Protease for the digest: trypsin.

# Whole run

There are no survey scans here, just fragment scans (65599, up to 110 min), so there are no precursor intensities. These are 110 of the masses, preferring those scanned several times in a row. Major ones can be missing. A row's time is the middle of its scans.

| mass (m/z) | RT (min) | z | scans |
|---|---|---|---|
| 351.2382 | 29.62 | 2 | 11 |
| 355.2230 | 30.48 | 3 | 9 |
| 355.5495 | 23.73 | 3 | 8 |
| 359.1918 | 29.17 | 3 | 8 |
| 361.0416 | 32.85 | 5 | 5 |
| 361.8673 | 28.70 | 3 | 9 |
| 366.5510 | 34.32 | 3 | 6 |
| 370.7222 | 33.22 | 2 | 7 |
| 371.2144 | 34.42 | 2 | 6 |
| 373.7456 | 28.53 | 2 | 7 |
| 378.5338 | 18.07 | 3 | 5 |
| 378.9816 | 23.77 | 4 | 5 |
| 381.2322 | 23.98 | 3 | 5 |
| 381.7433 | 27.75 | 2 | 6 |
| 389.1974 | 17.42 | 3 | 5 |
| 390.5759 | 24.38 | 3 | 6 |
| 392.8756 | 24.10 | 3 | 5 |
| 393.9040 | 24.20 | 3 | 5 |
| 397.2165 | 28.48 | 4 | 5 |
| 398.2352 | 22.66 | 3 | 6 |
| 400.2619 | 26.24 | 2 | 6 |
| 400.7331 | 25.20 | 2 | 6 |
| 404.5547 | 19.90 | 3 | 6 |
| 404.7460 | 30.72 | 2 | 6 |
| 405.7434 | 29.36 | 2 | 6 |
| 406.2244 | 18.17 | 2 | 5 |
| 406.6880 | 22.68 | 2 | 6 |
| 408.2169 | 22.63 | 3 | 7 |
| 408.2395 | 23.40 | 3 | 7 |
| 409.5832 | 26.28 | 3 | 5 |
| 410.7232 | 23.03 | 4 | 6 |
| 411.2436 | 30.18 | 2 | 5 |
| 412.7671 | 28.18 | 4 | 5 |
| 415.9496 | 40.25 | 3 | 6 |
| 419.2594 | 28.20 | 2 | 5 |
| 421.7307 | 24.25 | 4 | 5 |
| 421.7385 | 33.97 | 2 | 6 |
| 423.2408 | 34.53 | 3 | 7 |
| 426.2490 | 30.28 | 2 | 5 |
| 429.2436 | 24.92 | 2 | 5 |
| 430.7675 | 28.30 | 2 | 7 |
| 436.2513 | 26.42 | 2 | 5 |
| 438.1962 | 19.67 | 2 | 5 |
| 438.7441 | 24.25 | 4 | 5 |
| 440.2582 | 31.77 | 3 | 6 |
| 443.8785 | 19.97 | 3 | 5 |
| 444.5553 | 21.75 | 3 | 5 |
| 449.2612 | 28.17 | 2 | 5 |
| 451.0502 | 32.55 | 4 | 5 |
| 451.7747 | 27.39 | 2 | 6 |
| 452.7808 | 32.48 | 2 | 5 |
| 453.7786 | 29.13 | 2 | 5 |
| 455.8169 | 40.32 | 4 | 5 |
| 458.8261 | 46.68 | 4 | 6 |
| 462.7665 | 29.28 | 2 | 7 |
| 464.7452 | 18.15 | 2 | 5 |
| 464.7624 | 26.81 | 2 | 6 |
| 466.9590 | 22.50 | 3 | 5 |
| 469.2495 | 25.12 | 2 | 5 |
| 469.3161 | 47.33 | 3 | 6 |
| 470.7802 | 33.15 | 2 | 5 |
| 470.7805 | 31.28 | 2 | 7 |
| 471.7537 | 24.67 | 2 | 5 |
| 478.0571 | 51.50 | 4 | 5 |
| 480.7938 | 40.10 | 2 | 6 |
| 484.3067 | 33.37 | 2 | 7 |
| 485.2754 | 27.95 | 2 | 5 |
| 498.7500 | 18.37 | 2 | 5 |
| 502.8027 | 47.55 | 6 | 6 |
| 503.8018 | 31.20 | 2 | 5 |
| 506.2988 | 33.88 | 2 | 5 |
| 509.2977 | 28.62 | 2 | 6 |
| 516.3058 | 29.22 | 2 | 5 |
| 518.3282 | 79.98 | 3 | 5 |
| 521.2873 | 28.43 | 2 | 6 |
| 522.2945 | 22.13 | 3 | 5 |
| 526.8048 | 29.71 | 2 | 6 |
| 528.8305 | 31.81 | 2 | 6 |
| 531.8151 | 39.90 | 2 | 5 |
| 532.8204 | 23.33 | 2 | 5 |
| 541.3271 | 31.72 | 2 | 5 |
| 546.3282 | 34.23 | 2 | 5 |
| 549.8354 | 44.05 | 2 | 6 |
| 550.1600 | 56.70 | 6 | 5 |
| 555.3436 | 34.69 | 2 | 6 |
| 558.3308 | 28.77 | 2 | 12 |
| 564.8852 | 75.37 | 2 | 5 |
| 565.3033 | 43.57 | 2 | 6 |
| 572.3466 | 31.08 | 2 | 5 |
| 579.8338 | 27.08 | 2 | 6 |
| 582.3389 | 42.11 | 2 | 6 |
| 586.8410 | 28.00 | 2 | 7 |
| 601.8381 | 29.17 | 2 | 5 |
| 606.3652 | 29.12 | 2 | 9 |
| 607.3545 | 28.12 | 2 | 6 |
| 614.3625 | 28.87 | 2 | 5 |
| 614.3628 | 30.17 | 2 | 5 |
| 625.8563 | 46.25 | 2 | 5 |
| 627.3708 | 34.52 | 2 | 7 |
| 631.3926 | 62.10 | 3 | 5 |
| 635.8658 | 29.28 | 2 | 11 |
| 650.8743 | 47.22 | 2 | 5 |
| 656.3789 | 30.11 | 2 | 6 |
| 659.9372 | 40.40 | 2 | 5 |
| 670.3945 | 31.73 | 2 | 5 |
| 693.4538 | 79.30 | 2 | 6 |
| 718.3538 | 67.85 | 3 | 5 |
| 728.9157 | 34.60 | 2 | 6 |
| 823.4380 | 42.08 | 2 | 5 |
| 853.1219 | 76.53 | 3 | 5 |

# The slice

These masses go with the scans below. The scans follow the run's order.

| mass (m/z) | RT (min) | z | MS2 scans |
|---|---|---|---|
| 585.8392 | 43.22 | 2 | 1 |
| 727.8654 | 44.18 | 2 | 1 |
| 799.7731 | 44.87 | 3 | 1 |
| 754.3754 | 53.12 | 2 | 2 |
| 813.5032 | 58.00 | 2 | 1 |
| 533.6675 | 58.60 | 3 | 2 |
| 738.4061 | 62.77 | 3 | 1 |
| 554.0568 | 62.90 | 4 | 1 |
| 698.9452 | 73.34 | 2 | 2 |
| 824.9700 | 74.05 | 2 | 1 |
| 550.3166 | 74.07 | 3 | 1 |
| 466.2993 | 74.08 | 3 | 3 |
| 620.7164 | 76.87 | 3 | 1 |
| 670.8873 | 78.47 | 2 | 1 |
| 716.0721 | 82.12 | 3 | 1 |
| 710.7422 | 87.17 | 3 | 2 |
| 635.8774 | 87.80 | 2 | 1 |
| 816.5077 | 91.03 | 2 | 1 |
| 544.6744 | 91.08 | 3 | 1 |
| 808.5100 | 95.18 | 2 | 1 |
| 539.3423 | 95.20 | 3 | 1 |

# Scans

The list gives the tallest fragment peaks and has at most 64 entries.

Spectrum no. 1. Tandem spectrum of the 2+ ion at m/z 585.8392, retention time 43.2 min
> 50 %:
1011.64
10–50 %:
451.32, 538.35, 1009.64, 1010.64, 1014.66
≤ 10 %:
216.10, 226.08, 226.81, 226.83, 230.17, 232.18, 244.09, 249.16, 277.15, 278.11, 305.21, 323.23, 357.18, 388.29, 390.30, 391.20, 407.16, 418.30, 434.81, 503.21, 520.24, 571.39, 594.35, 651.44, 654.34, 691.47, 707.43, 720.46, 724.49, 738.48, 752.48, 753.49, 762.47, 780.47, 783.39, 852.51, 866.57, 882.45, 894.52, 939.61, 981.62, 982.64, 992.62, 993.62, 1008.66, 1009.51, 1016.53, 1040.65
Proposed peptide: IYNEISK(tmtpro)
Estimated probability: 0.99
Other contenders: none close
Fragment assignments:
- y1, 451.32
- y2, 538.35
- y3, 651.44
- y4, 780.47
- y5, 894.52
- b2, 277.15
- b3, 391.20
- b4, 520.24
- y4-H2O, 762.47
- b4-NH3, 503.21
- a2, 249.16
- whole tag, 305.21

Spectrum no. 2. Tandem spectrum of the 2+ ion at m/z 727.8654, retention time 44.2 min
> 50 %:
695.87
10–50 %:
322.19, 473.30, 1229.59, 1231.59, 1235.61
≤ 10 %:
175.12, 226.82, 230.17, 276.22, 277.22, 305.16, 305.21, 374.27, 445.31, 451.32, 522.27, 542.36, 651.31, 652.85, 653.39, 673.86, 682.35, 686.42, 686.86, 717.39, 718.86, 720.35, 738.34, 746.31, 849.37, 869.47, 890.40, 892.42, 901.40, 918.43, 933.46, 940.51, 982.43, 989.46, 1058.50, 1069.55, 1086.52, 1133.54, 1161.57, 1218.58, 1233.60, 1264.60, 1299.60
Proposed peptide: (tmtpro)-PAPM(ox)SEAEFR
Estimated probability: 0.85
Other contenders: (tmtpro)-PAP(ox)MSEAEFR, 0.10
Localization is not certain.
Fragment assignments (top candidate):
- y1, 175.12
- y2, 322.19
- y4, 522.27
- y5, 651.31
- y6, 738.34
- y8, 982.43
- b2, 473.30
- b4, 717.39
- b6, 933.46
- b8, 1133.54
- y2-NH3, 305.16
- y8-CH4SO, 918.43
- y9-CH4SO, 989.46
- b4-CH4SO, 653.39
- b6-CH4SO, 869.47
- b7-CH4SO, 940.51
- b8-CH4SO, 1069.55
- a1, 374.27
- a2, 445.31
- a3, 542.36
- parent-CH4SO++, 695.87
- parent-H2O++, 718.86
- whole tag, 305.21

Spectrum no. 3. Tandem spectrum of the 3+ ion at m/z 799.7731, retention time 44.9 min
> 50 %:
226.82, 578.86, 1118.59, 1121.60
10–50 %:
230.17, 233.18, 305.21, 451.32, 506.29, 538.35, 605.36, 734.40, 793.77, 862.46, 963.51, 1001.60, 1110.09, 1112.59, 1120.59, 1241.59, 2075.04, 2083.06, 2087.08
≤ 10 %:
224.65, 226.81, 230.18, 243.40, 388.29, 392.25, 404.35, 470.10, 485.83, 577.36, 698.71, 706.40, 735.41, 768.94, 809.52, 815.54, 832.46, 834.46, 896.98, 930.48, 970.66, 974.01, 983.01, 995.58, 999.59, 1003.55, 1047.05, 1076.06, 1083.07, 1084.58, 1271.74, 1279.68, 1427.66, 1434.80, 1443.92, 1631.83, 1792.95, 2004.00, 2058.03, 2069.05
Proposed peptide: (tmtpro)-SNVEQTYDGEK(tmtpro)SK(tmtpro)
Estimated probability: 0.99
Other contenders: none close
Fragment assignments:
- y1, 451.32
- y2, 538.35
- y3, 970.66
- y3++, 485.83
- y5++, 578.86
- y6, 1271.74
- y7, 1434.80
- y9++, 832.46
- y10, 1792.95
- y10++, 896.98
- y12++, 1003.55
- b1, 392.25
- b2, 506.29
- b3, 605.36
- b4, 734.40
- b5, 862.46
- b6, 963.51
- b8, 1241.59
- b10, 1427.66
- b11++, 930.48
- b12++, 974.01
- a3, 577.36
- a4, 706.40
- parent-H2O+++, 793.77
- whole tag, 305.21

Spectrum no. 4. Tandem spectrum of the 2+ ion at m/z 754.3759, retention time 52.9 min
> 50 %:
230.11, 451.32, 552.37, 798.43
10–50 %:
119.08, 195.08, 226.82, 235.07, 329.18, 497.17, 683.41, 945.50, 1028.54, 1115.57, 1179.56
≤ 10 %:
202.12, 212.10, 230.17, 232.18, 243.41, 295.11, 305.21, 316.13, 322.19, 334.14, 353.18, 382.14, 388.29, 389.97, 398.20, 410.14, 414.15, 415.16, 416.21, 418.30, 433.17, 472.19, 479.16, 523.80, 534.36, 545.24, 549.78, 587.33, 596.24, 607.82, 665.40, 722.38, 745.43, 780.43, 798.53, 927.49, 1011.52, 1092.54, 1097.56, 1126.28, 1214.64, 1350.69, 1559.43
Proposed peptide: TQVSM(ox)FDMTK(tmtpro)
Estimated probability: 0.99
Other contenders: none close
Fragment assignments:
- y1, 451.32
- y2, 552.37
- y3, 683.41
- y4, 798.43
- y5, 945.50
- y6, 1092.54
- y7, 1179.56
- b2, 230.11
- b3, 329.18
- b4, 416.21
- y2-H2O, 534.36
- y3-H2O, 665.40
- y4-H2O, 780.43
- y5-H2O, 927.49
- y6-CH4SO, 1028.54
- y7-CH4SO, 1115.57
- y8-CH4SO, 1214.64
- b2-H2O, 212.10
- b4-H2O, 398.20
- b5-H2O, 545.24
- a2, 202.12
- parent-CH4SO++, 722.38
- internal SM(ox), 235.07
- internal M(ox)F, 295.11
- internal VSM(ox)-H2O, 316.13
- internal VSM(ox), 334.14
- internal SM(ox)F, 382.14
- internal M(ox)FD, 410.14
- internal SM(ox)FD, 497.17
- whole tag, 305.21

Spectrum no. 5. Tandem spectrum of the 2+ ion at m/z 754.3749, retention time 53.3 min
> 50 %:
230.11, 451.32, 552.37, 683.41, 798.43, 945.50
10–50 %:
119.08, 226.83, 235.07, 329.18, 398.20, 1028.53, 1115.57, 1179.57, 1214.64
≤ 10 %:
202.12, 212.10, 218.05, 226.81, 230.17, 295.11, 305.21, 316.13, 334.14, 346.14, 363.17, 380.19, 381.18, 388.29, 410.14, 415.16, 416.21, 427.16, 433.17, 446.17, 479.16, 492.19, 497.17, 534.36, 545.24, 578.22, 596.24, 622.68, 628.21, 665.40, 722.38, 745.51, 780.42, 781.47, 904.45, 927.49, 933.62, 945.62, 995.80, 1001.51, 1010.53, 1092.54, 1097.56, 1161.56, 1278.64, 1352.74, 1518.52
The same precursor as scan 4 and at about the same time. Recurring here: that scan's b4, y1, y2, y3, y4, y5, y6 and y7.
Proposed peptide: TQVSM(ox)FDMTK(tmtpro)
Estimated probability: 0.99
Other contenders: none close
Fragment assignments:
- y1, 451.32
- y2, 552.37
- y3, 683.41
- y4, 798.43
- y5, 945.50
- y6, 1092.54
- y7, 1179.57
- y8, 1278.64
- b2, 230.11
- b3, 329.18
- b4, 416.21
- y2-H2O, 534.36
- y3-H2O, 665.40
- y4-H2O, 780.42
- y5-H2O, 927.49
- y6-CH4SO, 1028.53
- y7-CH4SO, 1115.57
- y7-H2O, 1161.56
- y8-CH4SO, 1214.64
- b2-H2O, 212.10
- b4-H2O, 398.20
- b5-H2O, 545.24
- a2, 202.12
- parent-CH4SO++, 722.38
- internal SM(ox), 235.07
- internal M(ox)F, 295.11
- internal VSM(ox)-H2O, 316.13
- internal VSM(ox), 334.14
- internal M(ox)FD, 410.14
- internal SM(ox)FD, 497.17
- whole tag, 305.21

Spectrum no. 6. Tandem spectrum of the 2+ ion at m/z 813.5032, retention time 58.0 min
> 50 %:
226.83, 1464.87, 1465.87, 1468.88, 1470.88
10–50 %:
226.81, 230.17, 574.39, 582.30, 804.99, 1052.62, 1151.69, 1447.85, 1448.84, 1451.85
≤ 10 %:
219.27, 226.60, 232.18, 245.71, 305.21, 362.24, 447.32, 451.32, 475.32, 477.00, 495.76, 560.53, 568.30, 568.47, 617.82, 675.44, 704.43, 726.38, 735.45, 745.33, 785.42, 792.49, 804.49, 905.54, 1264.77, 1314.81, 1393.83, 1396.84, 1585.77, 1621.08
Proposed peptide: (tmtpro)-GLVTMVNK(tmtpro)R
Estimated probability: 0.99
Other contenders: none close
Fragment assignments:
- y6, 1052.62
- y7, 1151.69
- y8, 1264.77
- b1, 362.24
- b2, 475.32
- b3, 574.39
- b4, 675.44
- b6, 905.54
- y3-NH3, 704.43
- a2, 447.32
- parent-H2O++, 804.49
- parent-NH3++, 804.99
- whole tag, 305.21

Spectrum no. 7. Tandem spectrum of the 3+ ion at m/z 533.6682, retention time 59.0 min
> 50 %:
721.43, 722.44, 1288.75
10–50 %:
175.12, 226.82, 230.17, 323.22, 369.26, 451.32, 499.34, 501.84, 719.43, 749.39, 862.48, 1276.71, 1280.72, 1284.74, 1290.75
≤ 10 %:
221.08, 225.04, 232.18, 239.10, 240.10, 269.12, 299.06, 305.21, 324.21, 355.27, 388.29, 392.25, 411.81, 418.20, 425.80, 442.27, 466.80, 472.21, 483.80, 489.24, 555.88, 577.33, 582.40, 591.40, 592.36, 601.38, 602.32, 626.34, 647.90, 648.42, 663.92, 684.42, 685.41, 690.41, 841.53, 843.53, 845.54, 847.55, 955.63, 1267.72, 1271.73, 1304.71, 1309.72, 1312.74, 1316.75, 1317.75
Proposed peptide: (tmtpro)-K(tmtpro)IFLAGGER
Estimated probability: 0.99
Other contenders: none close
Fragment assignments:
- y1, 175.12
- y4, 418.20
- y5, 489.24
- y6, 602.32
- y7, 749.39
- y8, 862.48
- b1++, 369.26
- b2++, 425.80
- b3++, 499.34
- b4++, 555.88
- b5++, 591.40
- b7++, 648.42
- y5-NH3, 472.21
- b5-H2O++, 582.40
- whole tag, 305.21

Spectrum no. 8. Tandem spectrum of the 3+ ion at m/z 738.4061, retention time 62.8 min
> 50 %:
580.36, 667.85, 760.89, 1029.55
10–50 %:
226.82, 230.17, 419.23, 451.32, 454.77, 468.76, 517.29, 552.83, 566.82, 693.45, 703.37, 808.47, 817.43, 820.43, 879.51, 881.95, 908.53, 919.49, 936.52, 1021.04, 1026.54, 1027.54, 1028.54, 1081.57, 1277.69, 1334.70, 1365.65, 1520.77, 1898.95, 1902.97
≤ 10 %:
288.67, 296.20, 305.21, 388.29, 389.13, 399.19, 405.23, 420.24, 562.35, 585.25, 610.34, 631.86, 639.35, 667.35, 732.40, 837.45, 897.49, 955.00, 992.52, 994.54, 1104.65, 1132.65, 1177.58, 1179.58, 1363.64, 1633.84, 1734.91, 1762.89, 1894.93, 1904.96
Proposed peptide: (tmtpro)-DRFNVPVSDADIEK(tmtpro)
Estimated probability: 0.99
Other contenders: none close
Fragment assignments:
- y1, 451.32
- y2, 580.36
- y3, 693.45
- y4, 808.47
- y5, 879.51
- y6, 994.54
- y7, 1081.57
- y9, 1277.69
- y9++, 639.35
- y13++, 897.49
- b1, 420.24
- b2++, 288.67
- b4, 837.45
- b4++, 419.23
- b5, 936.52
- b5++, 468.76
- b6++, 517.29
- b7, 1132.65
- b7++, 566.82
- b8++, 610.34
- b9, 1334.70
- b9++, 667.85
- b10++, 703.37
- b11, 1520.77
- b11++, 760.89
- b12, 1633.84
- b12++, 817.43
- b13, 1762.89
- b13++, 881.95
- y2-H2O, 562.35
- b4-NH3, 820.43
- b5-NH3, 919.49
- a5, 908.53
- a7, 1104.65
- a13, 1734.91
- parent-H2O+++, 732.40
- internal SDAD, 389.13
- internal PVSD, 399.19
- internal PVSDAD, 585.25
- whole tag, 305.21

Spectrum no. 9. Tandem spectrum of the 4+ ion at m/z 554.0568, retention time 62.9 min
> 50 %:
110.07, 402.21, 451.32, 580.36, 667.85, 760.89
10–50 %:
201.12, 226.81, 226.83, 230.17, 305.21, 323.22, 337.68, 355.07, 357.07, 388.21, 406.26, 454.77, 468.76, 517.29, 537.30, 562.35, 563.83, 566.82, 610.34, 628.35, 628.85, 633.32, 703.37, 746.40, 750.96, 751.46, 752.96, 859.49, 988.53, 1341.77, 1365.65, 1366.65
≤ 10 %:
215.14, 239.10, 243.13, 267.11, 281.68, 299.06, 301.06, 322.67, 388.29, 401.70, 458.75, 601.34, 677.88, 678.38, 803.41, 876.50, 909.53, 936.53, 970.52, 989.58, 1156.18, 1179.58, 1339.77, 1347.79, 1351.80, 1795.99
Same neutral mass as scan 8, in a different charge state and at about the same time. The peaks in common include that scan's b6++, b7++, b8++, b9++, b10++, b11++, y1 and y2.
Proposed peptide: (tmtpro)-DRFNVPVSDADIEK(tmtpro)
Estimated probability: 0.99
Other contenders: none close
Fragment assignments:
- y1, 451.32
- y2, 580.36
- b5, 936.53
- b5++, 468.76
- b6++, 517.29
- b7++, 566.82
- b8++, 610.34
- b9++, 667.85
- b10++, 703.37
- b11++, 760.89
- y2-H2O, 562.35
- y2-H2O++, 281.68
- b8-H2O++, 601.34
- whole tag, 305.21

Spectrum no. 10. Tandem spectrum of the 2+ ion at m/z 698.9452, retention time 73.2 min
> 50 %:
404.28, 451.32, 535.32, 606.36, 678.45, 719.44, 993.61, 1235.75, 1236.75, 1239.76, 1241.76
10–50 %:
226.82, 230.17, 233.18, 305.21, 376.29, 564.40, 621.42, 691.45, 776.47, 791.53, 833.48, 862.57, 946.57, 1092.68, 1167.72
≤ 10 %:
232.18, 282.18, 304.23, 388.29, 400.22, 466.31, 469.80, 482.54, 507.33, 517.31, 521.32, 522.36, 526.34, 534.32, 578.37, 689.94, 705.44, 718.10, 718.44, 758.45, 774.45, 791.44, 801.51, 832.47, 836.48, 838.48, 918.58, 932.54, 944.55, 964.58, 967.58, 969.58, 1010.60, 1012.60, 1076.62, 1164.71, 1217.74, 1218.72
Proposed peptide: (tmtpro)-VMAIGGLK(tmtpro)
Estimated probability: 0.99
Other contenders: none close
Fragment assignments:
- y1, 451.32
- y2, 564.40
- y3, 621.42
- y4, 678.45
- y5, 791.53
- y6, 862.57
- y7, 993.61
- b1, 404.28
- b2, 535.32
- b3, 606.36
- b4, 719.44
- b5, 776.47
- b6, 833.48
- b7, 946.57
- a1, 376.29
- a2, 507.33
- a3, 578.37
- a4, 691.45
- a7, 918.58
- parent-H2O++, 689.94
- whole tag, 305.21

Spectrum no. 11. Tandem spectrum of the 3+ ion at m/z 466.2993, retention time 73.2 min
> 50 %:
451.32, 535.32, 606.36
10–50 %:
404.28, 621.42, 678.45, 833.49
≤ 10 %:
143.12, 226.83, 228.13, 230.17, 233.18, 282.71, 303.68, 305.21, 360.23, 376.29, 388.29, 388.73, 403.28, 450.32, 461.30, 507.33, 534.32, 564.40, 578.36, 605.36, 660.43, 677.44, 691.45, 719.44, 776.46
Same neutral mass as scan 10, at another charge and at about the same time. The peaks in common include scan 10's b3, b4, b5, b6, y1, y2, y3 and y4.
Proposed peptide: (tmtpro)-VMAIGGLK(tmtpro)
Estimated probability: 0.99
Other contenders: none close
Fragment assignments:
- y1, 451.32
- y2, 564.40
- y2++, 282.71
- y3, 621.42
- y4, 678.45
- b1, 404.28
- b2, 535.32
- b3, 606.36
- b4, 719.44
- b5, 776.46
- b6, 833.49
- y4-H2O, 660.43
- a1, 376.29
- a2, 507.33
- a3, 578.36
- a4, 691.45
- internal IGG, 228.13
- whole tag, 305.21

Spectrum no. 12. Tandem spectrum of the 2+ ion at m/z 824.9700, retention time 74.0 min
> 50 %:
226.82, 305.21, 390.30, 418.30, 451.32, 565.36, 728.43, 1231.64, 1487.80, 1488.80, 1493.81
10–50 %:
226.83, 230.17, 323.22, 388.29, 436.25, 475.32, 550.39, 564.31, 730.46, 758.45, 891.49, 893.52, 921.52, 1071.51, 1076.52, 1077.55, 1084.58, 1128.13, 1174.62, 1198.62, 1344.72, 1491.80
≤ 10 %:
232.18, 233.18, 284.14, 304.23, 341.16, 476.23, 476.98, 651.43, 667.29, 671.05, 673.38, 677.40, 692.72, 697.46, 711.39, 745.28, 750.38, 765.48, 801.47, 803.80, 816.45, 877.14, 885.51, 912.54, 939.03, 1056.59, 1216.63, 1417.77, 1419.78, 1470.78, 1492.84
Proposed peptide: (tmtpro)-IGPWYYNK(tmtpro)
Estimated probability: 0.99
Other contenders: none close
Fragment assignments:
- y1, 451.32
- y2, 565.36
- y3, 728.43
- y4, 891.49
- y6, 1174.62
- y7, 1231.64
- b1, 418.30
- b2, 475.32
- b4, 758.45
- b5, 921.52
- b6, 1084.58
- b7, 1198.62
- a1, 390.30
- a4, 730.46
- a5, 893.52
- parent-NH3++, 816.45
- internal PW, 284.14
- internal GPW, 341.16
- whole tag, 305.21

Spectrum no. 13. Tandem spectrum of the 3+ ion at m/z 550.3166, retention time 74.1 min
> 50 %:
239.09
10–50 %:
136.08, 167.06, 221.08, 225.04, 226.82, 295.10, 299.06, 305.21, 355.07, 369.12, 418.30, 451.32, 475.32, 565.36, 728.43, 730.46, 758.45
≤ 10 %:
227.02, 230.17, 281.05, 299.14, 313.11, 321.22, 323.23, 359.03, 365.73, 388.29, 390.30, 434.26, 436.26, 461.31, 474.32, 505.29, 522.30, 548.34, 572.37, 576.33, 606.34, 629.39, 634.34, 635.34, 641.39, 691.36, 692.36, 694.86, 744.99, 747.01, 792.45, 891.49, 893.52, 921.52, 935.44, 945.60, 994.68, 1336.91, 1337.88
Same neutral mass as scan 12, at another charge and at about the same time. Shared peaks include scan 12's b1, b2, b4, b5, y1, y2, y3 and y4.
Proposed peptide: (tmtpro)-IGPWYYNK(tmtpro)
Estimated probability: 0.99
Other contenders: none close
Fragment assignments:
- y1, 451.32
- y2, 565.36
- y3, 728.43
- y4, 891.49
- b1, 418.30
- b2, 475.32
- b3, 572.37
- b4, 758.45
- b5, 921.52
- y2-NH3, 548.34
- a1, 390.30
- a4, 730.46
- a5, 893.52
- Imm-Y, 136.08
- whole tag, 305.21

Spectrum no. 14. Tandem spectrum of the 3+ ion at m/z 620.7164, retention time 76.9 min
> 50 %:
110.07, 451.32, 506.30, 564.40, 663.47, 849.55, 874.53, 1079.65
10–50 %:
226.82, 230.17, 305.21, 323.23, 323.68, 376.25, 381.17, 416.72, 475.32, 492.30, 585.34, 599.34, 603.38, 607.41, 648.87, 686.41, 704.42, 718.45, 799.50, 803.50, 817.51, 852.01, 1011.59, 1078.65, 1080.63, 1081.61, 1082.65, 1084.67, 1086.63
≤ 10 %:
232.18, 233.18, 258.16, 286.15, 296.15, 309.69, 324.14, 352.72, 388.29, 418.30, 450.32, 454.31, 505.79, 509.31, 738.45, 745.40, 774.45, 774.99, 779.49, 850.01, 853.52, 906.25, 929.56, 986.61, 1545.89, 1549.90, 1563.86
Proposed peptide: (tmtpro)-AVQTIGHWVLK(tmtpro)
Estimated probability: 0.99
Other contenders: none close
Fragment assignments:
- y1, 451.32
- y2, 564.40
- y3, 663.47
- y4, 849.55
- y5, 986.61
- b1, 376.25
- b2, 475.32
- b3, 603.38
- b4, 704.42
- b5, 817.51
- b6, 874.53
- b7, 1011.59
- b7++, 506.30
- b8++, 599.34
- b9++, 648.87
- b4-H2O, 686.41
- b5-H2O, 799.50
- internal WV-CO, 258.16
- internal WV, 286.15
- internal HW-CO, 296.15
- internal HW, 324.14
- internal GHW, 381.17
- Imm-H, 110.07
- whole tag, 305.21

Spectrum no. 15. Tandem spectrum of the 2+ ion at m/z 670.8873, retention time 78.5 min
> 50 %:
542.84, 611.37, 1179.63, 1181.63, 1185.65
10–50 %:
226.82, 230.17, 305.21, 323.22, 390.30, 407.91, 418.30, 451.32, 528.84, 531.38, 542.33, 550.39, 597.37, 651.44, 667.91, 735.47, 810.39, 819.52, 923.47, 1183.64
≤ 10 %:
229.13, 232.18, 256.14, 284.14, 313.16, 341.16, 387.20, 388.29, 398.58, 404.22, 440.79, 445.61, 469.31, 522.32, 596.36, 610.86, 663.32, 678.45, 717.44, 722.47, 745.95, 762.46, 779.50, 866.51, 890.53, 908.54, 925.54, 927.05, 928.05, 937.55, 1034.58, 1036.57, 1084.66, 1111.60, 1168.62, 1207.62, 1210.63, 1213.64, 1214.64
Proposed peptide: (tmtpro)-ILFGMAGTAR
Estimated probability: 0.99
Other contenders: none close
Fragment assignments:
- y4, 404.22
- y7, 663.32
- y8, 810.39
- y9, 923.47
- b1, 418.30
- b2, 531.38
- b3, 678.45
- b4, 735.47
- b5, 866.51
- b6, 937.55
- y2-NH3, 229.13
- y4-NH3, 387.20
- a1, 390.30
- whole tag, 305.21

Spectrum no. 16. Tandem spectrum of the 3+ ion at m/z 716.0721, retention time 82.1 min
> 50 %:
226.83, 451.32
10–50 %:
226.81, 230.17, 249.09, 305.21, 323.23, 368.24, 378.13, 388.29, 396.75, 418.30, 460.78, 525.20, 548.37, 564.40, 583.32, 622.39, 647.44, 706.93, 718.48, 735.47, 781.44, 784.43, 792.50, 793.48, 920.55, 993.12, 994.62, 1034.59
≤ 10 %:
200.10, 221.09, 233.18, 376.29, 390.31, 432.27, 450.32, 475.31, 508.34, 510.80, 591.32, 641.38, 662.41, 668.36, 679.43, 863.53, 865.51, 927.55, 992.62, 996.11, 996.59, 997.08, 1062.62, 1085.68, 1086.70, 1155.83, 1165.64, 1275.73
Proposed peptide: (tmtpro)-IGFLGAGNMAQAM(ox)IK(tmtpro)
Estimated probability: 0.90
Other contenders: (tmtpro)-IGFLGAGNM(ox)AQAMIK(tmtpro), 0.10
Localization is not certain.
Fragment assignments (top candidate):
- y1, 451.32
- y2, 564.40
- b1, 418.30
- b2, 475.31
- b3, 622.39
- b4, 735.47
- b5, 792.50
- b6, 863.53
- b7, 920.55
- b8, 1034.59
- b9, 1165.64
- y3-CH4SO, 647.44
- y4-CH4SO, 718.48
- a1, 390.31
- whole tag, 305.21

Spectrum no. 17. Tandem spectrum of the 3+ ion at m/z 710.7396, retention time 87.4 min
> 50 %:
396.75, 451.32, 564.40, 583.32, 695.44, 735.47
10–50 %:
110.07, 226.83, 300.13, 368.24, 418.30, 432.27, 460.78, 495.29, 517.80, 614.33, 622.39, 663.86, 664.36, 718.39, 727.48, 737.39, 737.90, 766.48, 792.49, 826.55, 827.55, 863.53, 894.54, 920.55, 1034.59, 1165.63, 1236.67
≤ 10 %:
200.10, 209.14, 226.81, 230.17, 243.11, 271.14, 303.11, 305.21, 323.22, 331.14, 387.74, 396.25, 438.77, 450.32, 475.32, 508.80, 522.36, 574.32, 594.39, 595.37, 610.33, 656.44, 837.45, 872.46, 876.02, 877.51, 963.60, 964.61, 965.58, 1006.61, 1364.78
Against scan 16, this peptide measures about 16.00 Da lighter. Recurring here: that scan's b4, b5, b6, b7, b8, b9, y1 and y2.
Proposed peptide: (tmtpro)-IGFLGAGNMAQAMIK(tmtpro)
Estimated probability: 0.99
Other contenders: none close
Fragment assignments:
- y1, 451.32
- y2, 564.40
- y3, 695.44
- y4, 766.48
- y5, 894.54
- y6, 965.58
- b1, 418.30
- b2, 475.32
- b3, 622.39
- b4, 735.47
- b5, 792.49
- b6, 863.53
- b7, 920.55
- b8, 1034.59
- b9, 1165.63
- b10, 1236.67
- y5-NH3, 877.51
- a3, 594.39
- internal AQ, 200.10
- internal AGN, 243.11
- internal AQA, 271.14
- internal GAGN, 300.13
- internal GNM, 303.11
- internal MAQ, 331.14
- whole tag, 305.21

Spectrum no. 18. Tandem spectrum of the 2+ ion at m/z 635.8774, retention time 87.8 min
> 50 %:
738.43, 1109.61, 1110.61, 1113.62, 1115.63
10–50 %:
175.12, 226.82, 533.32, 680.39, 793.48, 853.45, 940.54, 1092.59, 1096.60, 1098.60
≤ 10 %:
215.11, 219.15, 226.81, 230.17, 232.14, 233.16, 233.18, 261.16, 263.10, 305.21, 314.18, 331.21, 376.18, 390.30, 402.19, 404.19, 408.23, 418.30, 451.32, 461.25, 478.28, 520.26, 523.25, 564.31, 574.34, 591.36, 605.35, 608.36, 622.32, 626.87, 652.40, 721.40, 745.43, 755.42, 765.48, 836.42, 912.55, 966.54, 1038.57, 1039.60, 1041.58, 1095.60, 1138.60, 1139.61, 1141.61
Proposed peptide: (tmtpro)-IDFLFVGR
Estimated probability: 0.65
Other contenders: (tmtpro)-IDFIFVGR, 0.35
I/L variants: identical fragment masses.
Fragment assignments (top candidate):
- y1, 175.12
- y2, 232.14
- y3, 331.21
- y4, 478.28
- y5, 591.36
- y6, 738.43
- y7, 853.45
- b1, 418.30
- b2, 533.32
- b3, 680.39
- b4, 793.48
- b5, 940.54
- b6, 1039.60
- y2-NH3, 215.11
- y3-NH3, 314.18
- y4-NH3, 461.25
- y5-NH3, 574.34
- y6-NH3, 721.40
- y7-NH3, 836.42
- a1, 390.30
- a3, 652.40
- a4, 765.48
- a5, 912.55
- parent-H2O++, 626.87
- internal DFL, 376.18
- internal FLF, 408.23
- internal DFLF, 523.25
- whole tag, 305.21

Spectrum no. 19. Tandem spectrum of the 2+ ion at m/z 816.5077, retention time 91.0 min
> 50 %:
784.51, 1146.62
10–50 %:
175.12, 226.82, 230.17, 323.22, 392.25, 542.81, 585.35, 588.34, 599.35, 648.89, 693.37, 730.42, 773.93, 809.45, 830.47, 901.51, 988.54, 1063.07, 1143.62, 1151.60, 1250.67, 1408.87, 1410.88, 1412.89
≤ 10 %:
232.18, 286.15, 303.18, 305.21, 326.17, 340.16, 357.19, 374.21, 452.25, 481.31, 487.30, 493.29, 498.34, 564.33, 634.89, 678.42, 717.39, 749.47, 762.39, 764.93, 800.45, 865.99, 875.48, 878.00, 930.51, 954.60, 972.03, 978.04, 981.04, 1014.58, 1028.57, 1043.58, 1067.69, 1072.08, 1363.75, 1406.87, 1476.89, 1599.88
Proposed peptide: (tmtpro)-M(ox)LIIETLPLLR
Estimated probability: 0.90
Other contenders: none close
Fragment assignments:
- y1, 175.12
- y4, 498.34
- y8, 954.60
- y9, 1067.69
- b1, 452.25
- b3, 678.42
- y4-NH3, 481.31
- parent-CH4SO++, 784.51
- whole tag, 305.21

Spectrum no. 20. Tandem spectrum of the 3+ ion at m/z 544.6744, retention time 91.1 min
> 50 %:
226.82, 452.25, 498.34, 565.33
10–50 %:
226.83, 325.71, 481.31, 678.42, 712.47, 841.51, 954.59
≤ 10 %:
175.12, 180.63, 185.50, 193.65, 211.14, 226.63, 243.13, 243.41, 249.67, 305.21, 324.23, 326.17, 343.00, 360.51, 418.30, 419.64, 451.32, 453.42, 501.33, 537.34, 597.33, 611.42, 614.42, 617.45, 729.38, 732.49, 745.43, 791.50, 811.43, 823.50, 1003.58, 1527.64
The same neutral mass as scan 19, in a different charge state and at about the same time. Recurring here: that scan's b1, b3, y1, y4 and y8.
Proposed peptide: (tmtpro)-M(ox)LIIETLPLLR
Estimated probability: 0.99
Other contenders: none close
Fragment assignments:
- y1, 175.12
- y4, 498.34
- y4++, 249.67
- y5, 611.42
- y6, 712.47
- y7, 841.51
- y8, 954.59
- b1, 452.25
- b2, 565.33
- b3, 678.42
- b4, 791.50
- y4-NH3, 481.31
- y7-H2O, 823.50
- b2-CH4SO, 501.33
- b3-CH4SO, 614.42
- b6-H2O, 1003.58
- a2, 537.34
- internal LP, 211.14
- internal IE, 243.13
- internal LPL, 324.23
- whole tag, 305.21

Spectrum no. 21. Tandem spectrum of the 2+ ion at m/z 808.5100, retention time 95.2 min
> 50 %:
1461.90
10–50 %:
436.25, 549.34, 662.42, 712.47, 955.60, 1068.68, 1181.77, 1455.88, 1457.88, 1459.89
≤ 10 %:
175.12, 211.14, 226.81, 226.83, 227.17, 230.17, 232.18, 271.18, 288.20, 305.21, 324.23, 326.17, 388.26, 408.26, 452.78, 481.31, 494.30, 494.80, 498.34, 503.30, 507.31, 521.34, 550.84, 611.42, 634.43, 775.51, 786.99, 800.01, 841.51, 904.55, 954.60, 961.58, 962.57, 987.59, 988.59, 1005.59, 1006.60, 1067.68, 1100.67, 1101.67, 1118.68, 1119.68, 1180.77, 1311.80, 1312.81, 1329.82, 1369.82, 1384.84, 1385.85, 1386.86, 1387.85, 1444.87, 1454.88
Against scan 19, this peptide measures about 16.00 Da lighter. Recurring here: scan 19's y1, y4, y8 and y9. Moved by the same mass: that scan's b1 to 436.25, b3 to 662.42.
Proposed peptide: (tmtpro)-MLIIETLPLLR
Estimated probability: 0.99
Other contenders: none close
Fragment assignments:
- y1, 175.12
- y2, 288.20
- y4, 498.34
- y5, 611.42
- y6, 712.47
- y7, 841.51
- y8, 954.60
- y9, 1067.68
- y10, 1180.77
- b1, 436.25
- b2, 549.34
- b3, 662.42
- b4, 775.51
- b5, 904.55
- b6, 1005.59
- b7, 1118.68
- y2-NH3, 271.18
- y4-NH3, 481.31
- b6-H2O, 987.59
- b7-H2O, 1100.67
- a1, 408.26
- a2, 521.34
- a3, 634.43
- internal LPL, 324.23
- whole tag, 305.21
- b6-H2O M+1, 988.59
- b6 M+1, 1006.60
- b7-H2O M+1, 1101.67
- b7 M+1, 1119.68

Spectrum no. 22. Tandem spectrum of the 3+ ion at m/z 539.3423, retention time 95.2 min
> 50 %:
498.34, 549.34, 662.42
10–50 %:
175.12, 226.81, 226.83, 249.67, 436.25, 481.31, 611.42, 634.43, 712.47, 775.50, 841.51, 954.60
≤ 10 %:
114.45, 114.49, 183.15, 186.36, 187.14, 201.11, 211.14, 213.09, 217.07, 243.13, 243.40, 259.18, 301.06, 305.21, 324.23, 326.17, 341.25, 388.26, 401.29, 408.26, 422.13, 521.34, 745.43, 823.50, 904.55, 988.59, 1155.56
Same neutral mass as scan 21, at another charge and at about the same time. The peaks in common include scan 21's b4, b5, y1, y4, y5, y6, y7 and y8.
Proposed peptide: (tmtpro)-MLIIETLPLLR
Estimated probability: 0.99
Other contenders: none close
Fragment assignments:
- y1, 175.12
- y3, 401.29
- y4, 498.34
- y4++, 249.67
- y5, 611.42
- y6, 712.47
- y7, 841.51
- y8, 954.60
- b1, 436.25
- b2, 549.34
- b3, 662.42
- b4, 775.50
- b5, 904.55
- y4-NH3, 481.31
- y7-H2O, 823.50
- a1, 408.26
- a2, 521.34
- a3, 634.43
- internal LP-CO, 183.15
- internal LP, 211.14
- internal IE, 243.13
- internal LPL, 324.23
- whole tag, 305.21

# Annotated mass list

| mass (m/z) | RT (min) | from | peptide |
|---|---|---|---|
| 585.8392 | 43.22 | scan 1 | IYNEISK(tmtpro) |
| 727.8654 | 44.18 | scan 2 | (tmtpro)-PAPM(ox)SEAEFR (site uncertain) |
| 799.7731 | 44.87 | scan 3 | (tmtpro)-SNVEQTYDGEK(tmtpro)SK(tmtpro) |
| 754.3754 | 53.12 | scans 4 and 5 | TQVSM(ox)FDMTK(tmtpro) |
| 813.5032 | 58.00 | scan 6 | (tmtpro)-GLVTMVNK(tmtpro)R |
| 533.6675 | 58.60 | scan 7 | (tmtpro)-K(tmtpro)IFLAGGER |
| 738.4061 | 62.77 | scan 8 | (tmtpro)-DRFNVPVSDADIEK(tmtpro) |
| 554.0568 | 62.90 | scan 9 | (tmtpro)-DRFNVPVSDADIEK(tmtpro) |
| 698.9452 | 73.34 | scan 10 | (tmtpro)-VMAIGGLK(tmtpro) |
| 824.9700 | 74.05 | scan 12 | (tmtpro)-IGPWYYNK(tmtpro) |
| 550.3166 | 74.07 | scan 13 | (tmtpro)-IGPWYYNK(tmtpro) |
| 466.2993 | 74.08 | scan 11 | (tmtpro)-VMAIGGLK(tmtpro) |
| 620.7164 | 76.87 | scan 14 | (tmtpro)-AVQTIGHWVLK(tmtpro) |
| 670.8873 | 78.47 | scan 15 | (tmtpro)-ILFGMAGTAR |
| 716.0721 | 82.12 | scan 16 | (tmtpro)-IGFLGAGNMAQAM(ox)IK(tmtpro) (site uncertain) |
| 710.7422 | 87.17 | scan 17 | (tmtpro)-IGFLGAGNMAQAMIK(tmtpro) |
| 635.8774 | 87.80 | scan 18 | (tmtpro)-IDFLFVGR (I or L uncertain) |
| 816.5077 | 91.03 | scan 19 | (tmtpro)-M(ox)LIIETLPLLR |
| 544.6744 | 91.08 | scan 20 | (tmtpro)-M(ox)LIIETLPLLR |
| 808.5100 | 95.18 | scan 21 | (tmtpro)-MLIIETLPLLR |
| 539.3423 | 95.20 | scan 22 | (tmtpro)-MLIIETLPLLR |